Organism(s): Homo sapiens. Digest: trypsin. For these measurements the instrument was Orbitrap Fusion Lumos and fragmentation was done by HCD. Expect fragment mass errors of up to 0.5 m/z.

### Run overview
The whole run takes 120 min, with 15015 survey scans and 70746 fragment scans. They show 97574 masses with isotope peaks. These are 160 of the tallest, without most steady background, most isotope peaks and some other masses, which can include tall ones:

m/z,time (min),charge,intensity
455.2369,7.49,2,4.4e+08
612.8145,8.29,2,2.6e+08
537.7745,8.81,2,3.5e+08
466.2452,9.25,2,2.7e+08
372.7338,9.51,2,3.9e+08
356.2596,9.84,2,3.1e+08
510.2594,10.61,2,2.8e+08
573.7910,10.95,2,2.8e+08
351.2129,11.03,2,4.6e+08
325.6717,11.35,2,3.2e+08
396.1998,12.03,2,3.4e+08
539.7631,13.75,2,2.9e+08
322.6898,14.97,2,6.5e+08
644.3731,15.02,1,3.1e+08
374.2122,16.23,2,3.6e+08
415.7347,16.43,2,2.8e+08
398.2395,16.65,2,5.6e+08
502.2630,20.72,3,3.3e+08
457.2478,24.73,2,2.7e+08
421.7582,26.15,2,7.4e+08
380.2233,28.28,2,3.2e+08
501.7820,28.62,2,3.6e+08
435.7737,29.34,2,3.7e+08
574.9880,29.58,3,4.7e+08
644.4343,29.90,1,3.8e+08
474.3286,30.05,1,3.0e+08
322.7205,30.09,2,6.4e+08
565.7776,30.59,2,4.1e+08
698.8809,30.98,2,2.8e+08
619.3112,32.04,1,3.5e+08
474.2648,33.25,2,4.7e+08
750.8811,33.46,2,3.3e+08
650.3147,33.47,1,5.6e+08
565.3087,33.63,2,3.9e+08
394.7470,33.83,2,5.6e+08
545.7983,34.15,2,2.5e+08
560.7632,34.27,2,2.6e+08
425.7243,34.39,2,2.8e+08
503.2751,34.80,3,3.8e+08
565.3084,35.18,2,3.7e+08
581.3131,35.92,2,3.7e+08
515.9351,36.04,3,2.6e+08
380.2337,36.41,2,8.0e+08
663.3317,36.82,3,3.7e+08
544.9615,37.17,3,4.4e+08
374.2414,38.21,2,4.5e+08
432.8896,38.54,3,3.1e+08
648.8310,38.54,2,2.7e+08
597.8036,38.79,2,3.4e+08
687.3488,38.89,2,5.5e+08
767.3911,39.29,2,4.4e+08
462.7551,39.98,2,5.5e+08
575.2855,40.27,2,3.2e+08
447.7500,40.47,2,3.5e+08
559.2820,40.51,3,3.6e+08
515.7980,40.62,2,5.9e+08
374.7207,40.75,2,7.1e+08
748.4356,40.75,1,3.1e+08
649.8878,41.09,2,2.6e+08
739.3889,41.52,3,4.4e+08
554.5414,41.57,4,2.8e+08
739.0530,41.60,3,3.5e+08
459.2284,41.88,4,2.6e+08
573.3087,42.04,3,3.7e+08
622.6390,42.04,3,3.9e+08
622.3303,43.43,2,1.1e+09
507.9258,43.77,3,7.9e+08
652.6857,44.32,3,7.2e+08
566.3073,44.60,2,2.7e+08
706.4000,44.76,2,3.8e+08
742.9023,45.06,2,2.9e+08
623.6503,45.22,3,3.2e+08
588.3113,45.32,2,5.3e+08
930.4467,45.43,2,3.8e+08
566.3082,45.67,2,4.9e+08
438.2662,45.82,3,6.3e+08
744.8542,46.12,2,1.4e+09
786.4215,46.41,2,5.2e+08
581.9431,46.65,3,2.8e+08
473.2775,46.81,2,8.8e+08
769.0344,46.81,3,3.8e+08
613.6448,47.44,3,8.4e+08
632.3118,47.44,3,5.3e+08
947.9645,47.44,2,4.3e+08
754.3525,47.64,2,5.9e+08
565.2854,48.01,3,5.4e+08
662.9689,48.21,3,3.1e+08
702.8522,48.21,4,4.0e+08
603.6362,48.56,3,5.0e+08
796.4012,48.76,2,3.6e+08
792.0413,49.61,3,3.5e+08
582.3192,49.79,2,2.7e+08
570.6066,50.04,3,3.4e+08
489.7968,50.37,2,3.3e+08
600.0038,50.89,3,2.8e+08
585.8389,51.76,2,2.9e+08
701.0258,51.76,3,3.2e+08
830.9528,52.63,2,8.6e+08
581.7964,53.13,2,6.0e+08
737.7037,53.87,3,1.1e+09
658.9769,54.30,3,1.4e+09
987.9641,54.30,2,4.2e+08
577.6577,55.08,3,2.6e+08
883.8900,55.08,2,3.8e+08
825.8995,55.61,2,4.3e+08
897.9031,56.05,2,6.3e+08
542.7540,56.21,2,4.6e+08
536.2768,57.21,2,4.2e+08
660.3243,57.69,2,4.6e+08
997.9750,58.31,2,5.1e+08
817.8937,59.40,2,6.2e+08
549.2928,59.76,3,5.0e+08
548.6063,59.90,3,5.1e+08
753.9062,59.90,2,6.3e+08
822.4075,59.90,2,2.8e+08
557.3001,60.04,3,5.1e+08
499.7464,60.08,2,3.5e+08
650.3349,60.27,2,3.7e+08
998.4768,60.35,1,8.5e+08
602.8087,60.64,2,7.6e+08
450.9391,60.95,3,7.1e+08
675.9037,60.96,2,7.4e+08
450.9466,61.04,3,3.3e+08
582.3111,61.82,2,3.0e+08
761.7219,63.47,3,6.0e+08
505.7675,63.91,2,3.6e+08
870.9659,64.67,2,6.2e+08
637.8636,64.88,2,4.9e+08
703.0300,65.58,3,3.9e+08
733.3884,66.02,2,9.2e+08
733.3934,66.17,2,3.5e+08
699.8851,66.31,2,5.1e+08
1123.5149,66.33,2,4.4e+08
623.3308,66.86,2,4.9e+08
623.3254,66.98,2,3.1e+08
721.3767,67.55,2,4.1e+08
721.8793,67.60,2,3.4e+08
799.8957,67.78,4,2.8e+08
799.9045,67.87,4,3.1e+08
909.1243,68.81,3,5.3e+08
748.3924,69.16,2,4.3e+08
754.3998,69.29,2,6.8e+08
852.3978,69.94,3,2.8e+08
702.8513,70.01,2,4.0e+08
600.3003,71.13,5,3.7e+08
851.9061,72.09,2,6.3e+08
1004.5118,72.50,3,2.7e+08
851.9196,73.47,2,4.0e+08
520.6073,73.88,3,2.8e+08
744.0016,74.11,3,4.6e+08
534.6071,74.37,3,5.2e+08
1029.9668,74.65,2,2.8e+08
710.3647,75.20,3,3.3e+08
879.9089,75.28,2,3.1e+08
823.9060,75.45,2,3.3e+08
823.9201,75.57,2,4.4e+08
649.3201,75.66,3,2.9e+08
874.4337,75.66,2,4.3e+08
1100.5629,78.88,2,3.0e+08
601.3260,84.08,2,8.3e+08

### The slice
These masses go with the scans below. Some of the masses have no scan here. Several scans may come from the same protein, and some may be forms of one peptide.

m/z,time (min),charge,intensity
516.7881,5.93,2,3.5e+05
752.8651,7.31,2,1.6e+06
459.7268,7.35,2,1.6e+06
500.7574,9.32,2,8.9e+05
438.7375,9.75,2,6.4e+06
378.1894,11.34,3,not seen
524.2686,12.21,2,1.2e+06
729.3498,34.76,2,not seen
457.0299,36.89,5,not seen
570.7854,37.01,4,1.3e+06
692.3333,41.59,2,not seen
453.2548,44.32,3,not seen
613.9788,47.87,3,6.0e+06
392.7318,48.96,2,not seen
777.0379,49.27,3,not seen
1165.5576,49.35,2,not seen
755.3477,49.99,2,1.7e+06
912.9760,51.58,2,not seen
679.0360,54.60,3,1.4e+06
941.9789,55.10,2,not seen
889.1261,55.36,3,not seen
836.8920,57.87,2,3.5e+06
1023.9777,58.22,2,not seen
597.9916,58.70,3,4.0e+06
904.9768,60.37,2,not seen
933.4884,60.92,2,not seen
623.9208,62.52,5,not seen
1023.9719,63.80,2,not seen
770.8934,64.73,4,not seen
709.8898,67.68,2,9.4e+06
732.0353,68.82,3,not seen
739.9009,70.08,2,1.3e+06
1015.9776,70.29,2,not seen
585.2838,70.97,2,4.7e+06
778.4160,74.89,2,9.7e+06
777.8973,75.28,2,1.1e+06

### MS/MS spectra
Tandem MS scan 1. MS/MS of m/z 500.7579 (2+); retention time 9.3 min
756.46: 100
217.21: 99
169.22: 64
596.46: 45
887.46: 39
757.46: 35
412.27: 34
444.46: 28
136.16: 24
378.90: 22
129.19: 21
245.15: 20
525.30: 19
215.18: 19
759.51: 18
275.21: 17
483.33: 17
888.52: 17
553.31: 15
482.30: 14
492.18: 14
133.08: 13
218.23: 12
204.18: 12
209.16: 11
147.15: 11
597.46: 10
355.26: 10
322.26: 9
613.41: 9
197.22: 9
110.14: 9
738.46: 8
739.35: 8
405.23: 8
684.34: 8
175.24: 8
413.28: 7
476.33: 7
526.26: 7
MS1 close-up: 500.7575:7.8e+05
Putative peptide: IMC(cam)AIHAGK
Posterior probability: 0.99
Competing matches: none close
From: Nebulin (NEB, P20929)
Ions assigned:
y7 756.46
a2 217.21
y6 596.46
y8 887.46
y7 isotope 757.46
y4 412.27
y8^2+ 444.46
y7^2+ 378.90
b2 245.15
y5 525.30
y3 275.21
y8 isotope 888.52
y2 204.18
y1 147.15
y6 isotope 597.46
immonium H 110.14
b3 405.23
y4 isotope 413.28
b4 476.33
y5 isotope 526.26

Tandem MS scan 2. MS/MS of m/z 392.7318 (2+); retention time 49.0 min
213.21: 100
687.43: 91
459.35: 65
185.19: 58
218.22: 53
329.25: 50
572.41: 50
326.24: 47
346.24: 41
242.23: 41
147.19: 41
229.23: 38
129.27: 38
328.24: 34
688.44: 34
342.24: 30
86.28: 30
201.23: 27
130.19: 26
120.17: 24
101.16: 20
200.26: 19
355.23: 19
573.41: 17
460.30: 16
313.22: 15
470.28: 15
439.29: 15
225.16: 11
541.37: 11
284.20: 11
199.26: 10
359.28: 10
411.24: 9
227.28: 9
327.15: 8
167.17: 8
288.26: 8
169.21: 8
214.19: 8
Putative peptide: PDILQAK
Posterior probability: 0.99
Competing matches: none close
From: Nebulin (NEB, P20929)
Ions assigned:
b2 213.21
y6 687.43
y4 459.35
a2 185.19
y2 218.22
y5 572.41
b3 326.24
y3 346.24
y1 147.19
y3-18 328.24
y6 isotope 688.44
immonium L/I 86.28
y2-17 201.23
y2-18 200.26
y5 isotope 573.41
y4 isotope 460.30
b4 439.29

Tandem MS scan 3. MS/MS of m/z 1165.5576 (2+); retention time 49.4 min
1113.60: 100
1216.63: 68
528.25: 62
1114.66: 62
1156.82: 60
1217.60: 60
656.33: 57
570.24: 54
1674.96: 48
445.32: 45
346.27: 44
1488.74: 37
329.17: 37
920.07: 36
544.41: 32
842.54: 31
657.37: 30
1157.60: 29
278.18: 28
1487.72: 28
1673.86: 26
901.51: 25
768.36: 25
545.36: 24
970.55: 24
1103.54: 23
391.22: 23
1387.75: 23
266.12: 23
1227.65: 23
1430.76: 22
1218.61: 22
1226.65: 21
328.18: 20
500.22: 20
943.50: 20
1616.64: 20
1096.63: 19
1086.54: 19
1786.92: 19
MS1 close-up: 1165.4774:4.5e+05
Putative peptide: NYLHQWTC(cam)LPDQNDVVQAK isolated at M+1
Posterior probability: 0.95
Competing matches: none close
From: Nebulin (NEB, P20929)
Ions assigned:
y10 1113.60
b9 1216.63
b4 528.25
y10 isotope 1114.66
b9 isotope 1217.60
b5 656.33
y4 445.32
y3 346.27
y5 544.41
b6 842.54
b5 isotope 657.37
b2 278.18
y13 1487.72
y14 1673.86
y8 901.51
b8 1103.54
b3 391.22
y11 1226.65
y3-18 328.18
a4 500.22
b7 943.50
y10-17 1096.63
b8-17 1086.54

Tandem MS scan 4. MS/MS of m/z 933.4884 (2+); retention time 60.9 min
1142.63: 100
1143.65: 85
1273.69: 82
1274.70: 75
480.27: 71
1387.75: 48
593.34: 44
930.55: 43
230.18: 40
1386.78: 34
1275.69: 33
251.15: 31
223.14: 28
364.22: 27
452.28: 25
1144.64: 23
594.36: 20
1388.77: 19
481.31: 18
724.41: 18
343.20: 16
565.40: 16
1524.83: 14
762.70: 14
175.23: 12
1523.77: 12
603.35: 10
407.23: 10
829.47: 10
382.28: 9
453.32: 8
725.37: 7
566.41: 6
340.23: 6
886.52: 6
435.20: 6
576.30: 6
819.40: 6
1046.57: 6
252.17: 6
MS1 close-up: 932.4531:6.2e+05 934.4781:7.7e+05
Putative peptide: TQIHIMPDTPEIMLAR
Posterior probability: 0.99
Competing matches: none close
From: Nebulin (NEB, P20929)
Ions assigned:
y10 1142.63
y10 isotope 1143.65
y11 1273.69
y11 isotope 1274.70
b4 480.27
b5 593.34
y8 930.55
b2 230.18
y12 1386.78
a4 452.28
b5 isotope 594.36
b4 isotope 481.31
b6 724.41
b3 343.20
a5 565.40
y13^2+ 762.70
y1 175.23
y13 1523.77
y5 603.35
y7 829.47
b6 isotope 725.37
b5-17 576.30
y14^2+ 819.40

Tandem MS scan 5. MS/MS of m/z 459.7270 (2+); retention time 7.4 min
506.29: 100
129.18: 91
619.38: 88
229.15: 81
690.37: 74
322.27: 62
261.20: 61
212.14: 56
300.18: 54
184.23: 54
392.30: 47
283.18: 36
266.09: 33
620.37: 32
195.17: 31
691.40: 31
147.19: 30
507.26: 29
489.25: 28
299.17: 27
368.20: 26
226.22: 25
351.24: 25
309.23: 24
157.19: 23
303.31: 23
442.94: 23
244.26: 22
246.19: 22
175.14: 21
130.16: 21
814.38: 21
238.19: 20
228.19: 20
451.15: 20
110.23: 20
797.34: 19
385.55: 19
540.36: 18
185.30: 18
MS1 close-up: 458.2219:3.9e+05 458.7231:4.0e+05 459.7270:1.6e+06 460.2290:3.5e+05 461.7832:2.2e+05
Putative peptide: NNALNMNK
Posterior probability: 0.99
Competing matches: none close
From: Nebulin (NEB, P20929)
Ions assigned:
y4 506.29
y1-18 129.18
y5 619.38
b2 229.15
y6 690.37
y2 261.20
b2-17 212.14
b3 300.18
y3 392.30
b3-17 283.18
y5 isotope 620.37
y6 isotope 691.40
y1 147.19
y4 isotope 507.26
y4-17 489.25
y2-17 244.26

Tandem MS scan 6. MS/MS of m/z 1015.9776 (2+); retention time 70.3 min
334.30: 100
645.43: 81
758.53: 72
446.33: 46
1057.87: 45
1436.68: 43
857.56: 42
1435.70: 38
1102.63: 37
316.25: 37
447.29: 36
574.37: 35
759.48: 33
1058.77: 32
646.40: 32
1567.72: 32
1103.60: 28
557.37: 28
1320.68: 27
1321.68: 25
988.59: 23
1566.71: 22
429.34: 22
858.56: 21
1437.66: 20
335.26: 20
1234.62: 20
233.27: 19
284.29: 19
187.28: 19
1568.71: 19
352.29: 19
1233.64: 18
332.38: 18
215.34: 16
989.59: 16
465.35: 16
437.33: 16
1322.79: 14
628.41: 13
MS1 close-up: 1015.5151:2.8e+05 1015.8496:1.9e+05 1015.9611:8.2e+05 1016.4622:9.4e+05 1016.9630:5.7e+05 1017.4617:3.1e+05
Putative peptide: YSTLMDSMNMVLAQNNAK
Posterior probability: 0.90
Competing matches: none close
From: Nebulin (NEB, P20929)
Ions assigned:
b3-18 334.30
y6 645.43
y7 758.53
y4 446.33
y8 857.56
y13 1435.70
y10 1102.63
y5 574.37
y7 isotope 759.48
y6 isotope 646.40
b14-18 1567.72
y10 isotope 1103.60
y5-17 557.37
y12 1320.68
y12 isotope 1321.68
y9 988.59
y14 1566.71
y4-17 429.34
y8 isotope 858.56
b2-18 233.27
b3 352.29
y11 1233.64
y3 332.38
y9 isotope 989.59
b4 465.35
a4 437.33
y6-17 628.41

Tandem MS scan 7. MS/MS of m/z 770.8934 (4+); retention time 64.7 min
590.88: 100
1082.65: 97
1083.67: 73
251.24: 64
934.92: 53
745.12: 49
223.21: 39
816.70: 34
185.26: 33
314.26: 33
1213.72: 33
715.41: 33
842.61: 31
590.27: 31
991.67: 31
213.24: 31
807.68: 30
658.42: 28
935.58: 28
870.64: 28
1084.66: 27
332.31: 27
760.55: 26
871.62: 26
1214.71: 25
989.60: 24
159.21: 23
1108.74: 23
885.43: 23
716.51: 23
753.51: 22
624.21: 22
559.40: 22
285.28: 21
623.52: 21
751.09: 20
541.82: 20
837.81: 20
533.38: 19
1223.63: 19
Putative peptide: HLYTEAWDADKTSIHVMPDTPDILLAK
Posterior probability: 0.90
Competing matches: none close
From: Nebulin (NEB, P20929)
Ions assigned:
y10 1082.65
y10 isotope 1083.67
b2 251.24
b16^2+ 934.92
a2 223.21
b14^2+ 816.70
y3-17 314.26
y11 1213.72
b6 715.41
y8 870.64
y11 isotope 1214.71
immonium W 159.21
b16^3+ 623.52
b13-18^2+ 751.09
y10^2+ 541.82

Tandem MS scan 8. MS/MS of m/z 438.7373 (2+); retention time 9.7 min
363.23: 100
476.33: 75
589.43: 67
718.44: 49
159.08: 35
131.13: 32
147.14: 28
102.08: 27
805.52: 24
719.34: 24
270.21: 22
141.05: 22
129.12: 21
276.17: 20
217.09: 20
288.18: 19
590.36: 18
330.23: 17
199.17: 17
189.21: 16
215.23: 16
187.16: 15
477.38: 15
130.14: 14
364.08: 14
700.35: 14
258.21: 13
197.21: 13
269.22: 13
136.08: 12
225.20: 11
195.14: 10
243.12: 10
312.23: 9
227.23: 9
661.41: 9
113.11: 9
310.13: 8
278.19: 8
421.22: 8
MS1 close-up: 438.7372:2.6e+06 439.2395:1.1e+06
Putative peptide: ASEIISEK
Posterior probability: 0.99
Competing matches: none close
From: Nebulin (NEB, P20929)
Ions assigned:
y3 363.23
y4 476.33
y5 589.43
y6 718.44
b2 159.08
a2 131.13
y1 147.14
y7 805.52
y6 isotope 719.34
b3-18 270.21
b2-18 141.05
y1-18 129.12
y2 276.17
b3 288.18
y5 isotope 590.36
y4 isotope 477.38
y3 isotope 364.08
y2-18 258.21

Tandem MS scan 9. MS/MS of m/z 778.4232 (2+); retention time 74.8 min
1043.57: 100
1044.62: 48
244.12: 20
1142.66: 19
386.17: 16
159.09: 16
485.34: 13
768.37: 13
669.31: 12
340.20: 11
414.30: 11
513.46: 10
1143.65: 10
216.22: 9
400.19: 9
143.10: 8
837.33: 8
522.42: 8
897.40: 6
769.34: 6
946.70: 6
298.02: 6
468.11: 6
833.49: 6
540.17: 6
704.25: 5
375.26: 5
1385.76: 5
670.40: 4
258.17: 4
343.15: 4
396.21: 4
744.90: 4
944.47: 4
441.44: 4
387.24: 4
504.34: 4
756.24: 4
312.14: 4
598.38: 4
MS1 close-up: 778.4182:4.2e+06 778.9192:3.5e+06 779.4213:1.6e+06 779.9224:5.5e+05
Putative peptide: GIGWVPIESLEVEK
Posterior probability: 0.99
Competing matches: none close
From: Nebulin (NEB, P20929)
Ions assigned:
y9 1043.57
y9 isotope 1044.62
y10 1142.66
a4 386.17
immonium W 159.09
a5 485.34
b4 414.30
b5 or y9-18^2+ 513.46
y10 isotope 1143.65
a2 143.10
y9^2+ 522.42
y8 946.70
y7 833.49
y3 375.26
y12 1385.76
y2-18 258.17
b4-18 396.21
y4 504.34

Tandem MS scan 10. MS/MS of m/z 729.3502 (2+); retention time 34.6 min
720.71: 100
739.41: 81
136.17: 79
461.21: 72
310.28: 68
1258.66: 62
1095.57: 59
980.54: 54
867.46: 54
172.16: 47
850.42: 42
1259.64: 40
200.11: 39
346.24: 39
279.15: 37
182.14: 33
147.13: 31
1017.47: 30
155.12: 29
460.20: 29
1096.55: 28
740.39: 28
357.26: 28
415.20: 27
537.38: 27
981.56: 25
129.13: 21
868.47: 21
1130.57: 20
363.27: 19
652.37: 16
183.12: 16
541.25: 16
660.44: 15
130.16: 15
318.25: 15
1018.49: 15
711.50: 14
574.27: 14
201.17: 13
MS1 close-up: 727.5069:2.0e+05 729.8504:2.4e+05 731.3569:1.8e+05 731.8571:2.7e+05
Putative peptide: QAYDLQSDNLYK
Posterior probability: 0.50
Competing matches: QAYDLQSDNIYK 0.50
I/L variants: identical fragment masses.
From: Nebulin (NEB, P20929)
Ions assigned under the best match:
precursor-18^2+ 720.71
y6 739.41
immonium Y 136.17
b4-17 461.21
y2 310.28
y10 1258.66
y9 1095.57
y8 980.54
y7 867.46
a2 172.16
y7-17 850.42
y10 isotope 1259.64
b2 200.11
b3-17 346.24
b2-18 182.14
y1 147.13
b9-18 1017.47
b4-18 460.20
y9 isotope 1096.55
y6 isotope 740.39
y4 537.38
y8 isotope 981.56
y1-18 129.13
y7 isotope 868.47
b10-18 1130.57
b3 363.27
y5 652.37
b5-17 574.27

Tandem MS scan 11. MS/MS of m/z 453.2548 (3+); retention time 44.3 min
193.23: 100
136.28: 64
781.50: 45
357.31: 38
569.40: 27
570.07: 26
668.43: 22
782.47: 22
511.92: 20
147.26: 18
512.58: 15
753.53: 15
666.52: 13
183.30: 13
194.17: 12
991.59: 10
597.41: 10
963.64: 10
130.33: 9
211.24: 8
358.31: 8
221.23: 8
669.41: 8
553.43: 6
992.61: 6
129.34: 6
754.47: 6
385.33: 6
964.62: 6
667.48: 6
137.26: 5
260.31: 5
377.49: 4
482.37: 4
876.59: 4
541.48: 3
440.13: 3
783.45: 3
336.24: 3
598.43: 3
Putative peptide: GYDLRPDAIPIK
Posterior probability: 0.99
Competing matches: none close
From: Nebulin (NEB, P20929)
Ions assigned:
a2 193.23
immonium Y 136.28
y3 357.31
y10^2+ 569.40
y9^2+ 511.92
y1 147.26
y7 753.53
b11-18^2+ 597.41
y3 isotope 358.31
b2 221.23
y7 isotope 754.47
y2 260.31
y7^2+ 377.49
y5 541.48
b3 336.24

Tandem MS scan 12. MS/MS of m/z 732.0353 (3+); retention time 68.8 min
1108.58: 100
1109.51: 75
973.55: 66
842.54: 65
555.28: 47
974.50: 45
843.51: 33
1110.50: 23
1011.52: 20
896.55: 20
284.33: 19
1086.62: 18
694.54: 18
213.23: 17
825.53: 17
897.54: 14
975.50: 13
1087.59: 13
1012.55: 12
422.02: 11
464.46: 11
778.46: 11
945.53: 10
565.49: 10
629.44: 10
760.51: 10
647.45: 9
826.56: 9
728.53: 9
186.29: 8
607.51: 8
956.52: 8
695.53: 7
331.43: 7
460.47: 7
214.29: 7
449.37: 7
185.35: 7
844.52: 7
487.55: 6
Putative peptide: NVIHTYNMLPDAMSFELAK
Posterior probability: 0.90
Competing matches: none close
From: Nebulin (NEB, P20929)
Ions assigned:
y10 1108.58
y10 isotope 1109.51
b8 973.55
b7 842.54
b8 isotope 974.50
b7 isotope 843.51
y9 1011.52
y8 896.55
b9 1086.62
y6 694.54
y7 825.53
y8 isotope 897.54
b9 isotope 1087.59
y9 isotope 1012.55
b7^2+ 422.02
b4 464.46
a8 945.53
b5 565.49
y7 isotope 826.56
b6 728.53
a2 186.29
y5 607.51
b8-17 956.52
y6 isotope 695.53
y3 331.43
y4 460.47
b8^2+ 487.55

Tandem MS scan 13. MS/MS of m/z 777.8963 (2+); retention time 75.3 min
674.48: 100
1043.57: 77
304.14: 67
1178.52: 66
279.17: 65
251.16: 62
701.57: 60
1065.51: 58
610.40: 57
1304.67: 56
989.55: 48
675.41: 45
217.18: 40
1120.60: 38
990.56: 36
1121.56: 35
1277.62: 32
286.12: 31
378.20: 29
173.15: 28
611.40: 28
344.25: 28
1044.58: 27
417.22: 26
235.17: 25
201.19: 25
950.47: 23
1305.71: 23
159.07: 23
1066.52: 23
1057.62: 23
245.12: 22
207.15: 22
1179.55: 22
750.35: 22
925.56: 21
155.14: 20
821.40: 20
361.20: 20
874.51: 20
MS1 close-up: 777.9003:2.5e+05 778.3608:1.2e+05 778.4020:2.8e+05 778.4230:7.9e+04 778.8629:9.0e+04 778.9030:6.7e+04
Putative peptide: FSSLMDSIPM(ox)VLAK
Posterior probability: 0.90
Competing matches: none close
From: Nebulin (NEB, P20929)
Ions assigned:
y6 674.48
b3-18 304.14
y9 989.55
y6 isotope 675.41
b2-18 217.18
y10 1120.60
y9 isotope 990.56
b4-18 417.22
b2 235.17
y2-17 201.19
a9 950.47
a2 207.15
b7-18 750.35
y8 874.51

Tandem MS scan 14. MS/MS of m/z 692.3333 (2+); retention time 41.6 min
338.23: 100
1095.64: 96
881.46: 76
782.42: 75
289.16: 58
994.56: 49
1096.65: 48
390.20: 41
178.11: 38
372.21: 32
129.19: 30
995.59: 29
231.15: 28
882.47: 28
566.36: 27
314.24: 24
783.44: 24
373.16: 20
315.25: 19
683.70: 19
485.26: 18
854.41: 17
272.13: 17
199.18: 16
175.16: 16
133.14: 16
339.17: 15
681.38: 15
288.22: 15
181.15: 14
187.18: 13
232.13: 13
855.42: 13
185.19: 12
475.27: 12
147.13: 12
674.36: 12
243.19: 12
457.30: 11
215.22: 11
Putative peptide: C(cam)QTLVTDIDYR
Posterior probability: 0.99
Competing matches: none close
From: Nebulin (NEB, P20929)
Ions assigned:
y2 338.23
y9 1095.64
y7 881.46
y6 782.42
b2 289.16
y8 994.56
y9 isotope 1096.65
b3 390.20
b3-18 372.21
y8 isotope 995.59
y7 isotope 882.47
y4 566.36
y6 isotope 783.44
precursor-18^2+ 683.70
b4-18 485.26
b2-17 272.13
y1 175.16
a1 133.14
y5 681.38
a4 475.27

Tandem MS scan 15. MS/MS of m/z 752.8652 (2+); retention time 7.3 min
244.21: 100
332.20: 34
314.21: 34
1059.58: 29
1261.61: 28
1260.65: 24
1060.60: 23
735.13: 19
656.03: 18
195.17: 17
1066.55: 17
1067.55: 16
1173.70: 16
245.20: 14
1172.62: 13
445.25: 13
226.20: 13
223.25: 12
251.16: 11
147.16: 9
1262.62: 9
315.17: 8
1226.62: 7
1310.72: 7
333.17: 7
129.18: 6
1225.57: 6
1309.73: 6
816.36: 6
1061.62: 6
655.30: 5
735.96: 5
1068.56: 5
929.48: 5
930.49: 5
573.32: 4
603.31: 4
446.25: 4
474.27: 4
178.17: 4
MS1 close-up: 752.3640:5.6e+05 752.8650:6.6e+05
Putative peptide: GHHIGAQSIEDDPK isolated at M+1
Posterior probability: 0.99
Competing matches: none close
From: Nebulin (NEB, P20929)
Ions assigned:
y2 244.21
b3 332.20
b3-18 314.21
y10 1059.58
b12 1260.65
y10 isotope 1060.60
b2 195.17
y11 1172.62
b4 445.25
y2-18 226.20
y1 147.16
y1-18 129.18
y12 1309.73
y12^2+ 655.30
b6 573.32
y5 603.31
b4 isotope 446.25
b2-17 178.17

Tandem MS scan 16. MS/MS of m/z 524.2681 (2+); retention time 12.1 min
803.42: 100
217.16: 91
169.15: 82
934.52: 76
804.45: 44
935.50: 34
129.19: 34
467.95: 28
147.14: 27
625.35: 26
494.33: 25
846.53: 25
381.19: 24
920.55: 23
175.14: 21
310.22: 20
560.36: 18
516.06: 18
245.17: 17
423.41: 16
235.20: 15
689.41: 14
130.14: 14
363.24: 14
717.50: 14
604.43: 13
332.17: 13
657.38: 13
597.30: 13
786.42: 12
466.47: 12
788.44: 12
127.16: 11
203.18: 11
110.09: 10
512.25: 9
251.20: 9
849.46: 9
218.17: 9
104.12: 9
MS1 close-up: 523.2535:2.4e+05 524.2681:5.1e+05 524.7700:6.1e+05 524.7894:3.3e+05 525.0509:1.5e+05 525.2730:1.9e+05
Putative peptide: IMNEHLYK
Posterior probability: 0.99
Competing matches: none close
From: Nebulin (NEB, P20929)
Ions assigned:
y6 803.42
a2 217.16
y7 934.52
y6 isotope 804.45
y7 isotope 935.50
y1-18 129.19
y7^2+ 467.95
y1 147.14
b5 625.35
y2 310.22
y4 560.36
b2 245.17
y3 423.41
y5 689.41
a5 597.30
y6-17 786.42
immonium H 110.09
immonium M 104.12

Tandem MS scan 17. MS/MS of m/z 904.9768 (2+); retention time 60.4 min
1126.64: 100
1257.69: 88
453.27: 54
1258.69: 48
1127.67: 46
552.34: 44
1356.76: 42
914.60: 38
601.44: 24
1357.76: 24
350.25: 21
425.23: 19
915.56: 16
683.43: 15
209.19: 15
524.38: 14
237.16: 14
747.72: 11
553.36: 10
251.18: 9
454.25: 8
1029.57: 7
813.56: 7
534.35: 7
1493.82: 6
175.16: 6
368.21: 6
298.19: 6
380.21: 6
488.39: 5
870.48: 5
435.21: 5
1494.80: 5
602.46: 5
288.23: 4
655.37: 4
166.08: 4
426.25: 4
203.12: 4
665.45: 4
Putative peptide: TTIHVMPDTPDILLSR
Posterior probability: 0.90
Competing matches: none close
From: Nebulin (NEB, P20929)
Ions assigned:
y10 1126.64
y11 1257.69
b4 453.27
y11 isotope 1258.69
y10 isotope 1127.67
b5 552.34
y12 1356.76
y8 914.60
y5 601.44
y12 isotope 1357.76
a4 425.23
y8 isotope 915.56
b6 683.43
a5 524.38
y13^2+ 747.72
b5 isotope 553.36
b4 isotope 454.25
y9 1029.57
y7 813.56
b5-18 534.35
y13 1493.82
b3-18 298.19
y4 488.39
b4-18 435.21
y13 isotope 1494.80
y5 isotope 602.46
a3 288.23
a6 655.37
b2 203.12
b6-18 665.45

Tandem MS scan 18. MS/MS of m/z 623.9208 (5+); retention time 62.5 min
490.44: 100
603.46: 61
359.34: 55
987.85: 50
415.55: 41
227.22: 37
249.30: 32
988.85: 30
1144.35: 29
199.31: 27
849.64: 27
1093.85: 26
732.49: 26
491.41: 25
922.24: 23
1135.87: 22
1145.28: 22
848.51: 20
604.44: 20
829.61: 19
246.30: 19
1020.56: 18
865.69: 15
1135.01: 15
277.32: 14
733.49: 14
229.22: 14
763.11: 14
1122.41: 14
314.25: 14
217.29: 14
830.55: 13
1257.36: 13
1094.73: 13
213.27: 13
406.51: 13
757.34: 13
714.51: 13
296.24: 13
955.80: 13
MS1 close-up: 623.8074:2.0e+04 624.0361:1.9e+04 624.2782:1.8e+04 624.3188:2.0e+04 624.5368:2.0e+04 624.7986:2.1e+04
Putative peptide: LYTEAWDKDKTQIHIMPDTPEIMLAR
Posterior probability: 0.90
Competing matches: none close
From: Nebulin (NEB, P20929)
Ions assigned:
y4 490.44
y5 603.46
y3 359.34
b16^2+ 987.85
y7^2+ 415.55
a2 249.30
b19^2+ 1144.35
b18^2+ 1093.85
y6 732.49
y4 isotope 491.41
b15^2+ 922.24
y5 isotope 604.44
y7 829.61
y2 246.30
b14^2+ 865.69
b2 277.32
y6 isotope 733.49
y2-17 229.22
b21^2+ 1257.36
y6-18 714.51

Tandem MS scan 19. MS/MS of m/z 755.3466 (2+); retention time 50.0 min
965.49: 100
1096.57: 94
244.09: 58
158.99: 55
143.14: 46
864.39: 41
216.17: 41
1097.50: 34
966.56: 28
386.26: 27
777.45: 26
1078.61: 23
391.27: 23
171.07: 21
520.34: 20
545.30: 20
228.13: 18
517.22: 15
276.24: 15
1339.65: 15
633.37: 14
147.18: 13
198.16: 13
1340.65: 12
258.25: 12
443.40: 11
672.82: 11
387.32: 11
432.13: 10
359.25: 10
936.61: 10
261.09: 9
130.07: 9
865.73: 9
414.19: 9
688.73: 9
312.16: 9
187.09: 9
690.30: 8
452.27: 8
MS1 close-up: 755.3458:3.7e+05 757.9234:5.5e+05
Putative peptide: GIGWMTSGSLEDEK
Posterior probability: 0.99
Competing matches: none close
From: Nebulin (NEB, P20929)
Ions assigned:
y9 965.49
y10 1096.57
immonium W 158.99
a2 143.14
y8 864.39
y10 isotope 1097.50
y9 isotope 966.56
a4 386.26
y7 777.45
y10-18 1078.61
y3 391.27
b2 171.07
y4 520.34
b5 545.30
b3 228.13
y2 276.24
y12 1339.65
y5 633.37
y1 147.18
y12 isotope 1340.65
y2-18 258.25
y1-17 130.07
b4 414.19

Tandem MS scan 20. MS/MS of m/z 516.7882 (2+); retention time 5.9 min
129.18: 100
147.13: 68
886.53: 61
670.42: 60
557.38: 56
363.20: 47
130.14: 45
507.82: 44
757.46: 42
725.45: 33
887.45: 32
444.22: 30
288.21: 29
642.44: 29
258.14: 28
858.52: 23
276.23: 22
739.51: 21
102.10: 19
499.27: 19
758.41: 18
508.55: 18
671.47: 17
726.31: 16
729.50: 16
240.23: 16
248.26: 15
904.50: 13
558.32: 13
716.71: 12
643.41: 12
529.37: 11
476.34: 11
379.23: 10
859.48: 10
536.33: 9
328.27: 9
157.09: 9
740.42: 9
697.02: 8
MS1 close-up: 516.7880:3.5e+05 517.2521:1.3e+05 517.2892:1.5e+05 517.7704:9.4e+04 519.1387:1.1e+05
Compared with scan 8, the neutral mass is about 156.10 Da heavier. The peaks in common include scan 8's y1, y2, y3 and y4. Moved by the same mass: scan 8's b3 to 444.22 (b4 here).
Putative peptide: RASEIISEK
Posterior probability: 0.99
Competing matches: none close
From: Nebulin (NEB, P20929)
Ions assigned:
a1 129.18
y1 147.13
b8 886.53
b6 670.42
b5 557.38
y3 363.20
precursor-18^2+ 507.82
b7 757.46
b8 isotope 887.45
b4 444.22
a6 642.44
y2-18 258.14
y8-18 or a8 858.52
y2 276.23
b7-18 739.51
b7 isotope 758.41
b6 isotope 671.47
a7 729.50
b5 isotope 558.32
a5 529.37
y4 476.34
b7^2+ 379.23

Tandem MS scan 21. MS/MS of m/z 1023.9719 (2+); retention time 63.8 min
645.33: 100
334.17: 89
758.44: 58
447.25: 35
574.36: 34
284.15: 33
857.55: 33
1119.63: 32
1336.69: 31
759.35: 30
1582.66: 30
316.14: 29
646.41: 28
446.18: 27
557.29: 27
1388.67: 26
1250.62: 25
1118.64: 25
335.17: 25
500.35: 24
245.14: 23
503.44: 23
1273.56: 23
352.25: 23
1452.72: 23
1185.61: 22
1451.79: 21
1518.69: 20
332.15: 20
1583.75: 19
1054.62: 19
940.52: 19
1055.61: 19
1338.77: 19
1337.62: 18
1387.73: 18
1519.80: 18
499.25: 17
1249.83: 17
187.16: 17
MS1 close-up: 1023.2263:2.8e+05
Against scan 6, this peptide measures about 15.99 Da heavier. Recurring here: scan 6's b3, y3, y4, y5, y6, y7 and y8. Shifted by that mass: scan 6's y10 to 1118.64, y11 to 1249.83, y12 to 1336.69, y13 to 1451.79, y14 to 1582.66.
Putative peptide: YSTLMDSMNM(ox)VLAQNNAK
Posterior probability: 0.90
Competing matches: YSTLMDSM(ox)NMVLAQNNAK 0.10
Same sequence; the site is what is uncertain.
From: Nebulin (NEB, P20929)
Ions assigned under the best match:
y6 645.33
b3-18 334.17
y7 758.44
b4-18 447.25
y5 574.36
y8 857.55
y12 1336.69
y7 isotope 759.35
y14 1582.66
y6 isotope 646.41
y4 446.18
y5-17 557.29
y10 1118.64
b3 352.25
y13 isotope 1452.72
y13 1451.79
y3 332.15
y12 isotope 1337.62
y11 1249.83

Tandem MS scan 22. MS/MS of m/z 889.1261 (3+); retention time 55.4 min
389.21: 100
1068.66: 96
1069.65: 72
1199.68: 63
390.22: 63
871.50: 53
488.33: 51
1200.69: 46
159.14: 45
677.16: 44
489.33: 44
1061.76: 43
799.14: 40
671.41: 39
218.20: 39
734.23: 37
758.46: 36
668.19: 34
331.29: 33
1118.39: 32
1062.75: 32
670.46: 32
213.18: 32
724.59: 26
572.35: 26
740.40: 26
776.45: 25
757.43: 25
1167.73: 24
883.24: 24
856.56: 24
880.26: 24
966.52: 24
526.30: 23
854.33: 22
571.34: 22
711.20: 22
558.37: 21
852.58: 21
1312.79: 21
Putative peptide: EAWDKDKTQ(deam)IHIMPDTPDIVLAK
Posterior probability: 0.50
Competing matches: EAWDKDKTQIHIMPDTPDIVLAK isolated at M+1 0.20
A deamidated peptide is hard to tell from a heavier isotope of the unmodified one.
From: Nebulin (NEB, P20929), if the peptide is right
Ions assigned under the best match:
y10 1068.66
y10 isotope 1069.65
y11 1199.68
y11 isotope 1200.69
immonium W 159.14
b11^2+ 677.16
y2 218.20
b12^2+ 734.23
y3 331.29
b19^2+ 1118.39
b17^3+ 670.46
b19-18^3+ or b19-17^3+ 740.40
precursor-18^3+ 883.24
y8 856.56
y12 1312.79

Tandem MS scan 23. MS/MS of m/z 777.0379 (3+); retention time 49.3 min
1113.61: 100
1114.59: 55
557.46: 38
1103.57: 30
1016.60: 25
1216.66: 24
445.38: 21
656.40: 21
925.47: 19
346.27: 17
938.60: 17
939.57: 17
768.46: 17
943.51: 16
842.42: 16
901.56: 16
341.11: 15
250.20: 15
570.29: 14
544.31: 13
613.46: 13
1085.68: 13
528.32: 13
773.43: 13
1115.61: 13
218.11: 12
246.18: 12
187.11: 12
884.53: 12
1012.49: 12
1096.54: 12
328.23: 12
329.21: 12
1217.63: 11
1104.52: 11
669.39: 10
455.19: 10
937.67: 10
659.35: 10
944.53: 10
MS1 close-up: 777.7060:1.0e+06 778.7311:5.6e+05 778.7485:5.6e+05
Putative peptide: NYLHQWTC(cam)LPDQNDVVQAK
Posterior probability: 0.99
Competing matches: none close
From: Nebulin (NEB, P20929)
Ions assigned:
y10 1113.61
y10 isotope 1114.59
y10^2+ 557.46
b8 1103.57
y9 1016.60
b9 1216.66
y4 445.38
b5 656.40
b7-18 925.47
y3 346.27
b7 943.51
b6 842.42
y8 901.56
a2 250.20
y5 544.31
b4 528.32
y7 773.43
y2 218.11
y8-17 or b14-18^2+ 884.53
y3-18 328.23
b9 isotope 1217.63
b8 isotope 1104.52
y6 659.35
b7 isotope 944.53

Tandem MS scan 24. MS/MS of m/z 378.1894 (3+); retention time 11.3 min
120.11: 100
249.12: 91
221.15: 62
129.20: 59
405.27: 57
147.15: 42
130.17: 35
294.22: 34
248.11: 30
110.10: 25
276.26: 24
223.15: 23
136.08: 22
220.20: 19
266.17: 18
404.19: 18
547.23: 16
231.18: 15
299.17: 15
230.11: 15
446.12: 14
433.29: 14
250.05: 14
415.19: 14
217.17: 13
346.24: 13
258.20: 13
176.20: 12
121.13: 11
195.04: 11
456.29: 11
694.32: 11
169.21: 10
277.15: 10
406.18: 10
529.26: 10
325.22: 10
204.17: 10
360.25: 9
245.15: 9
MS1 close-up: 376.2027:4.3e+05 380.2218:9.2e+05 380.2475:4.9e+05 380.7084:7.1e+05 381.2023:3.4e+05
Putative peptide: QHPSNFQFK
Posterior probability: 0.90
Competing matches: none close
From: Nebulin (NEB, P20929)
Ions assigned:
immonium F 120.11
b2-17 249.12
y1-18 129.20
y3-17 405.27
y1 147.15
y2 294.22
b2-18 248.11
immonium H 110.10
b2 266.17
y3-18 404.19
b3-17 346.24
y3-17 isotope 406.18

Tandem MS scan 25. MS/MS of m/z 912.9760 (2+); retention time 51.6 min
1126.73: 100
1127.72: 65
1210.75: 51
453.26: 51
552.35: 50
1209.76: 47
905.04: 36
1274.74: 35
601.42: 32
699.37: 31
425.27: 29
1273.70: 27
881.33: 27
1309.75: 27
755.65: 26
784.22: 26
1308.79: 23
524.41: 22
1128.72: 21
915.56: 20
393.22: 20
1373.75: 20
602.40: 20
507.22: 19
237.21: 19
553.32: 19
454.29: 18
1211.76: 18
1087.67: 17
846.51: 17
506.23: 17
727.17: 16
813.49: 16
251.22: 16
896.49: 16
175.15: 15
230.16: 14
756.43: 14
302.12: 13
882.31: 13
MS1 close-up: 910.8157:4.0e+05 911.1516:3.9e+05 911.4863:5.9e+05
Compared with scan 17, the neutral mass is about 16.00 Da heavier. Recurring here: scan 17's b4, b5, y5, y7 and y10. Moved by the same mass, divided by the ion's charge: scan 17's b6 to 699.37, y11 to 1273.70, y13^2+ to 755.65.
Putative peptide: TTIHVM(ox)PDTPDILLSR
Posterior probability: 0.90
Competing matches: none close
From: Nebulin (NEB, P20929)
Ions assigned:
y10 1126.73
y10 isotope 1127.72
b4 453.26
b5 552.35
y5 601.42
b6 699.37
a4 425.27
y11 1273.70
y13^2+ 755.65
a5 524.41
b5 isotope 553.32
b4 isotope 454.29
y7 813.49
y8-18 896.49
y1 or a2 175.15

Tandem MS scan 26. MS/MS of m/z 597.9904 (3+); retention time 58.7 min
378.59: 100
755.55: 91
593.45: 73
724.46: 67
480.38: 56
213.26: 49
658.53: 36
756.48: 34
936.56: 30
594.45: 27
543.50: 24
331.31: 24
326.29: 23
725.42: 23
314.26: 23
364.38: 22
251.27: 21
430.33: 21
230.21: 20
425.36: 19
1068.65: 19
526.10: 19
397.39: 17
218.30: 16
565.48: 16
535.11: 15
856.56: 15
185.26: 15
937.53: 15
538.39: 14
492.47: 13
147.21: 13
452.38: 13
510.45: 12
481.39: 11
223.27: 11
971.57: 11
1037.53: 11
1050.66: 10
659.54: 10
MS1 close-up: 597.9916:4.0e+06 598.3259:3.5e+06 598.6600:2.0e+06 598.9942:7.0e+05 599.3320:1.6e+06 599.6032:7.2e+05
Putative peptide: TQIHIMPDTPDIVLAK
Posterior probability: 0.90
Competing matches: none close
From: Nebulin (NEB, P20929)
Ions assigned:
y7^2+ 378.59
y7 755.55
b5 593.45
b6 724.46
b4 480.38
b2-17 213.26
y6 658.53
y7 isotope 756.48
b8 936.56
b5 isotope 594.45
y5 543.50
y3 331.31
b3-17 326.29
y3-17 314.26
y4 430.33
b2 230.21
y10 1068.65
y2 218.30
a5 565.48
y10^2+ 535.11
y8 856.56
b8 isotope 937.53
y1 147.21
a4 452.38
b9-18^2+ 510.45
b4 isotope 481.39
y9 971.57
b9 1037.53
y10-18 1050.66
y6 isotope 659.54

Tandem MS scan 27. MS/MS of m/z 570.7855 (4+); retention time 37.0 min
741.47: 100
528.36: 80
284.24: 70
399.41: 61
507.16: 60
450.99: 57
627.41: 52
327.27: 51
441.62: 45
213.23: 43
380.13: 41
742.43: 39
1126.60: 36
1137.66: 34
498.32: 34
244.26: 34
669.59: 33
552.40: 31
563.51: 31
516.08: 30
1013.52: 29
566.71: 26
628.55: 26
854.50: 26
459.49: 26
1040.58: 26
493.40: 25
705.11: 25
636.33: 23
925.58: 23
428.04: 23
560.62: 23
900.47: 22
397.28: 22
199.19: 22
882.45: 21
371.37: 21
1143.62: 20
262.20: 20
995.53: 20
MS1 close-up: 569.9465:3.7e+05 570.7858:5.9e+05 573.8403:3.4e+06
Putative peptide: QSYHHYTLLPDALNVEHSR
Posterior probability: 0.99
Competing matches: none close
From: Nebulin (NEB, P20929)
Ions assigned:
y6 741.47
y4 528.36
y3 399.41
y5 627.41
b5^2+ 327.27
y10^3+ 380.13
y6 isotope 742.43
y10 1137.66
b4-18 498.32
b11-18^2+ 669.59
b14^3+ 552.40
b9-18^2+ 563.51
b8^2+ 516.08
b8-17 1013.52
precursor-18^4+ 566.71
y5 isotope 628.55
y7 854.50
b7^2+ 459.49
y9 1040.58
b12-18^2+ 705.11
b5-17 636.33
y8 925.58
y7^2+ 428.04
b7-17 900.47
b2-17 199.19
y6^2+ 371.37
b9 1143.62
y2 262.20

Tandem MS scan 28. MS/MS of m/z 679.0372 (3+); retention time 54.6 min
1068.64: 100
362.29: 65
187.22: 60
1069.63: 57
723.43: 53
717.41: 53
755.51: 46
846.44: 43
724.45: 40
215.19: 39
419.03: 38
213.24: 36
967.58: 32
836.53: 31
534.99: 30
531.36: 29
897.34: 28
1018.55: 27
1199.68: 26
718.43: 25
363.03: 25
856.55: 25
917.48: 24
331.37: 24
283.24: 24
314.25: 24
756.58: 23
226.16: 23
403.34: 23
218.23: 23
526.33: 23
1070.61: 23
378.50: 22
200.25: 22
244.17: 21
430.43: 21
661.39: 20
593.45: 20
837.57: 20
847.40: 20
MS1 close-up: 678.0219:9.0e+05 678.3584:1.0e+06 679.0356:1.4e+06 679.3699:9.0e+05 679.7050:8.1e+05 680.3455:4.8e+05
Against scan 26, this peptide measures about 243.14 Da heavier. Shared peaks include that scan's y2, y3, y4, y7, y7^2+, y8, y10 and y10^2+. Shifted by that mass: scan 26's b4 to 723.43 (b6 here), b5 to 836.53 (b7 here), b6 to 967.58 (b8 here).
Putative peptide: DKTQIHIMPDTPDIVLAK
Posterior probability: 0.99
Competing matches: none close
From: Nebulin (NEB, P20929)
Ions assigned:
y10 1068.64
b6^2+ 362.29
y10 isotope 1069.63
b6 723.43
y7 755.51
y15^2+ 846.44
b7^2+ 419.03
b8 967.58
b7 836.53
y10^2+ 534.99
y11 1199.68
y8 856.55
y3 331.37
y3-17 314.25
y7 isotope 756.58
b2-18 226.16
y2 218.23
y7^2+ 378.50
y2-18 200.25
b2 244.17
y4 430.43
b7 isotope 837.57

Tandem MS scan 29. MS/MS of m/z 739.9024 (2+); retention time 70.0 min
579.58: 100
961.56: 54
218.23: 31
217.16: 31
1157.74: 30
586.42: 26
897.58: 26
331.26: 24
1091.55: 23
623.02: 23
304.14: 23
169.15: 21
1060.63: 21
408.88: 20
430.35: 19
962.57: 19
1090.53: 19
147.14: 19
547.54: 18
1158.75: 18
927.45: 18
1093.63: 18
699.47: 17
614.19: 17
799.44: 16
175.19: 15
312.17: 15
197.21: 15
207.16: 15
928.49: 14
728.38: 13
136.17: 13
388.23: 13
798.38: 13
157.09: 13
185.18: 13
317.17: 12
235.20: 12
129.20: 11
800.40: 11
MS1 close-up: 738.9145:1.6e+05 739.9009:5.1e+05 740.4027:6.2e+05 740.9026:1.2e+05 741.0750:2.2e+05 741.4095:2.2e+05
Putative peptide: FSSPVDM(ox)LGVVLAK
Posterior probability: 0.99
Competing matches: none close
From: Nebulin (NEB, P20929)
Ions assigned:
y11^2+ 579.58
y9 961.56
y2 218.23
b2-18 217.16
y11 1157.74
y6 586.42
y3 331.26
y12^2+ 623.02
b3-18 304.14
y10 1060.63
y4 430.35
y9 isotope 962.57
y1 147.14
y11 isotope 1158.75
y7 699.47
a2 207.16
b2 235.20
y1-18 129.20

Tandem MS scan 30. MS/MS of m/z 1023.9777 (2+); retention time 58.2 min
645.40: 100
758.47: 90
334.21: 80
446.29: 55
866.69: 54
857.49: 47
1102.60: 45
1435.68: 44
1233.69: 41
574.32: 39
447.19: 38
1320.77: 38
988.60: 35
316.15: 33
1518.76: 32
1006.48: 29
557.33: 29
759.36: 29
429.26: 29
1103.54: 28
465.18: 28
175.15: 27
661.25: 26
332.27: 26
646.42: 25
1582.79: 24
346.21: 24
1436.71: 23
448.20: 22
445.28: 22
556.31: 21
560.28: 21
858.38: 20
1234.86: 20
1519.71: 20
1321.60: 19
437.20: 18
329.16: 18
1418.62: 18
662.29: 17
Same precursor as scan 21, but 6 min earlier. A modification may sit on another residue here, which would move the fragments between the two sites. Recurring here: scan 21's y3, y4, y5, y6, y7, y8 and y14.
Putative peptide: YSTLM(ox)DSMNMVLAQNNAK
Posterior probability: 0.90
Competing matches: none close
From: Nebulin (NEB, P20929)
Ions assigned:
y6 645.40
y7 758.47
b3-18 334.21
y4 446.29
y8 857.49
y10 1102.60
y13 1435.68
y11 1233.69
y5 574.32
y12 1320.77
y9 988.60
y5-17 557.33
y7 isotope 759.36
y4-17 429.26
y10 isotope 1103.54
b4 465.18
y12^2+ 661.25
y3 332.27
y6 isotope 646.42
y14 1582.79
y13 isotope 1436.71
y5-18 556.31
y8 isotope 858.38
y11 isotope 1234.86
y12 isotope 1321.60
a4 437.20
y13-17 1418.62

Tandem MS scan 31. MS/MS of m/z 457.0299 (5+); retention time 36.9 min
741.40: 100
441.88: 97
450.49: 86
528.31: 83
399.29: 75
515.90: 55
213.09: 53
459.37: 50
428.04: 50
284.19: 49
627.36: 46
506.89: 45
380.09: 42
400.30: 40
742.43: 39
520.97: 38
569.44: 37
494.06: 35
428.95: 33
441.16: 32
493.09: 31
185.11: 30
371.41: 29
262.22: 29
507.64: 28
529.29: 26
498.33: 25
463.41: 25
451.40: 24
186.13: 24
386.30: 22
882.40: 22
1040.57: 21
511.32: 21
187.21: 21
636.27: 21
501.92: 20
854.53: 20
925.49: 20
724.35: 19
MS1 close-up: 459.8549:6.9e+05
Putative peptide: QSYHHYTLLPDALNVEHSR isolated at M+1
Posterior probability: 0.99
Competing matches: none close
From: Nebulin (NEB, P20929)
Ions assigned:
y6 741.40
y4 528.31
y3 399.29
b8^2+ 515.90
b7^2+ 459.37
y5 627.36
y10^3+ 380.09
y6 isotope 742.43
y9^2+ 520.97
y10^2+ 569.44
y6^2+ 371.41
y2 262.22
y4 isotope 529.29
b4-18 498.33
y8^2+ 463.41
y9 1040.57
y4-17 511.32
b5-17 636.27
y7 854.53
y8 925.49
y6-17 724.35

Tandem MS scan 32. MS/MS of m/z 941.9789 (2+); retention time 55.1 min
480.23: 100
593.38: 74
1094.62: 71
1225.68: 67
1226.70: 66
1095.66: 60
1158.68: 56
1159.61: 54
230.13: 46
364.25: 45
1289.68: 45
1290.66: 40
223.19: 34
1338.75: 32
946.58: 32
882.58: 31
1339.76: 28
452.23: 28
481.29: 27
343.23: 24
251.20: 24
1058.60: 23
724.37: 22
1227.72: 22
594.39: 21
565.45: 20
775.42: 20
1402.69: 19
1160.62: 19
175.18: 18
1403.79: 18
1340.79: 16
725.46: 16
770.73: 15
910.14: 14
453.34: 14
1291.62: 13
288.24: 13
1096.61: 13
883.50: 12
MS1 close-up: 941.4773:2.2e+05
Putative peptide: TQIHIMPDTPEIM(ox)LAR isolated at M+1
Posterior probability: 0.75
Competing matches: TQIHIMPDTP(ox)EIMLAR isolated at M+1 0.15
Same sequence; the site is what is uncertain.
From: Nebulin (NEB, P20929)
Ions assigned under the best match:
b4 480.23
b5 593.38
y10 1158.68
b2 230.13
y11 1289.68
y11 isotope 1290.66
y8 946.58
a4 452.23
b4 isotope 481.29
b3 343.23
b6 724.37
b5 isotope 594.39
a5 565.45
y12 1402.69
y1 175.18
y12 isotope 1403.79
y13^2+ 770.73

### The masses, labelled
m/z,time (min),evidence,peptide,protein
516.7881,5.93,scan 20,RASEIISEK,NEB
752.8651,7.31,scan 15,GHHIGAQSIEDDPK isolated at M+1,NEB
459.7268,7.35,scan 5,NNALNMNK,NEB
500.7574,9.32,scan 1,IMC(cam)AIHAGK,NEB
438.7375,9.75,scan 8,ASEIISEK,NEB
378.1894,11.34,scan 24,QHPSNFQFK,NEB
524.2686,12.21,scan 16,IMNEHLYK,NEB
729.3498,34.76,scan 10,QAYDLQSDNLYK (I or L uncertain),NEB
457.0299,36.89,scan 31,QSYHHYTLLPDALNVEHSR isolated at M+1,NEB
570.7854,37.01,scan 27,QSYHHYTLLPDALNVEHSR,NEB
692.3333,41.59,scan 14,C(cam)QTLVTDIDYR,NEB
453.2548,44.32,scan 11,GYDLRPDAIPIK,NEB
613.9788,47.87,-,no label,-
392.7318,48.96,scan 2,PDILQAK,NEB
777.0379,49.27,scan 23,NYLHQWTC(cam)LPDQNDVVQAK,NEB
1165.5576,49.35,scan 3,NYLHQWTC(cam)LPDQNDVVQAK isolated at M+1,NEB
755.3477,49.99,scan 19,GIGWMTSGSLEDEK,NEB
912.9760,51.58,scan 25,TTIHVM(ox)PDTPDILLSR,NEB
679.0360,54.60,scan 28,DKTQIHIMPDTPDIVLAK,NEB
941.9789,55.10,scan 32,TQIHIMPDTPEIM(ox)LAR isolated at M+1 (site uncertain),NEB
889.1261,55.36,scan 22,EAWDKDKTQ(deam)IHIMPDTPDIVLAK (only a guess),"NEB, if the peptide is right"
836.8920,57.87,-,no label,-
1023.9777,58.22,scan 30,YSTLM(ox)DSMNMVLAQNNAK,NEB
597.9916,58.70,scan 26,TQIHIMPDTPDIVLAK,NEB
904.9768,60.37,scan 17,TTIHVMPDTPDILLSR,NEB
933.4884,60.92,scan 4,TQIHIMPDTPEIMLAR,NEB
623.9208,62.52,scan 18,LYTEAWDKDKTQIHIMPDTPEIMLAR,NEB
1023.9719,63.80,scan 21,YSTLMDSMNM(ox)VLAQNNAK (site uncertain),NEB
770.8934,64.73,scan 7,HLYTEAWDADKTSIHVMPDTPDILLAK,NEB
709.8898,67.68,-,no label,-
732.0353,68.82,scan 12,NVIHTYNMLPDAMSFELAK,NEB
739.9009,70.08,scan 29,FSSPVDM(ox)LGVVLAK,NEB
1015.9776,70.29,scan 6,YSTLMDSMNMVLAQNNAK,NEB
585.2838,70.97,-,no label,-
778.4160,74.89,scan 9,GIGWVPIESLEVEK,NEB
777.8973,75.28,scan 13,FSSLMDSIPM(ox)VLAK,NEB

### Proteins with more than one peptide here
- Scans 1, 2, 3, 4, 5, 6, 7, 8, 9, 10, 11, 12, 13, 14, 15, 16, 17, 18, 19, 20, 21, 23, 24, 25, 26, 27, 28, 29, 30, 31 and 32: 25 peptides of Nebulin (NEB, P20929). These scans cover residues 1651-1669, 1690-1703, 1758-1773, 1895-1913, 1969-1994, 2039-2050, 2206-2214, 2255-2261, 2357-2370, 2383-2401, 2437-2445, 2487-2504, 2645-2656, 2664-2677, 2699-2712, 2965-2990, 3199-3206, 3936-3962, 4018-4040 and 4073-4083 of its 8525 residues. Scan 22 may belong here too.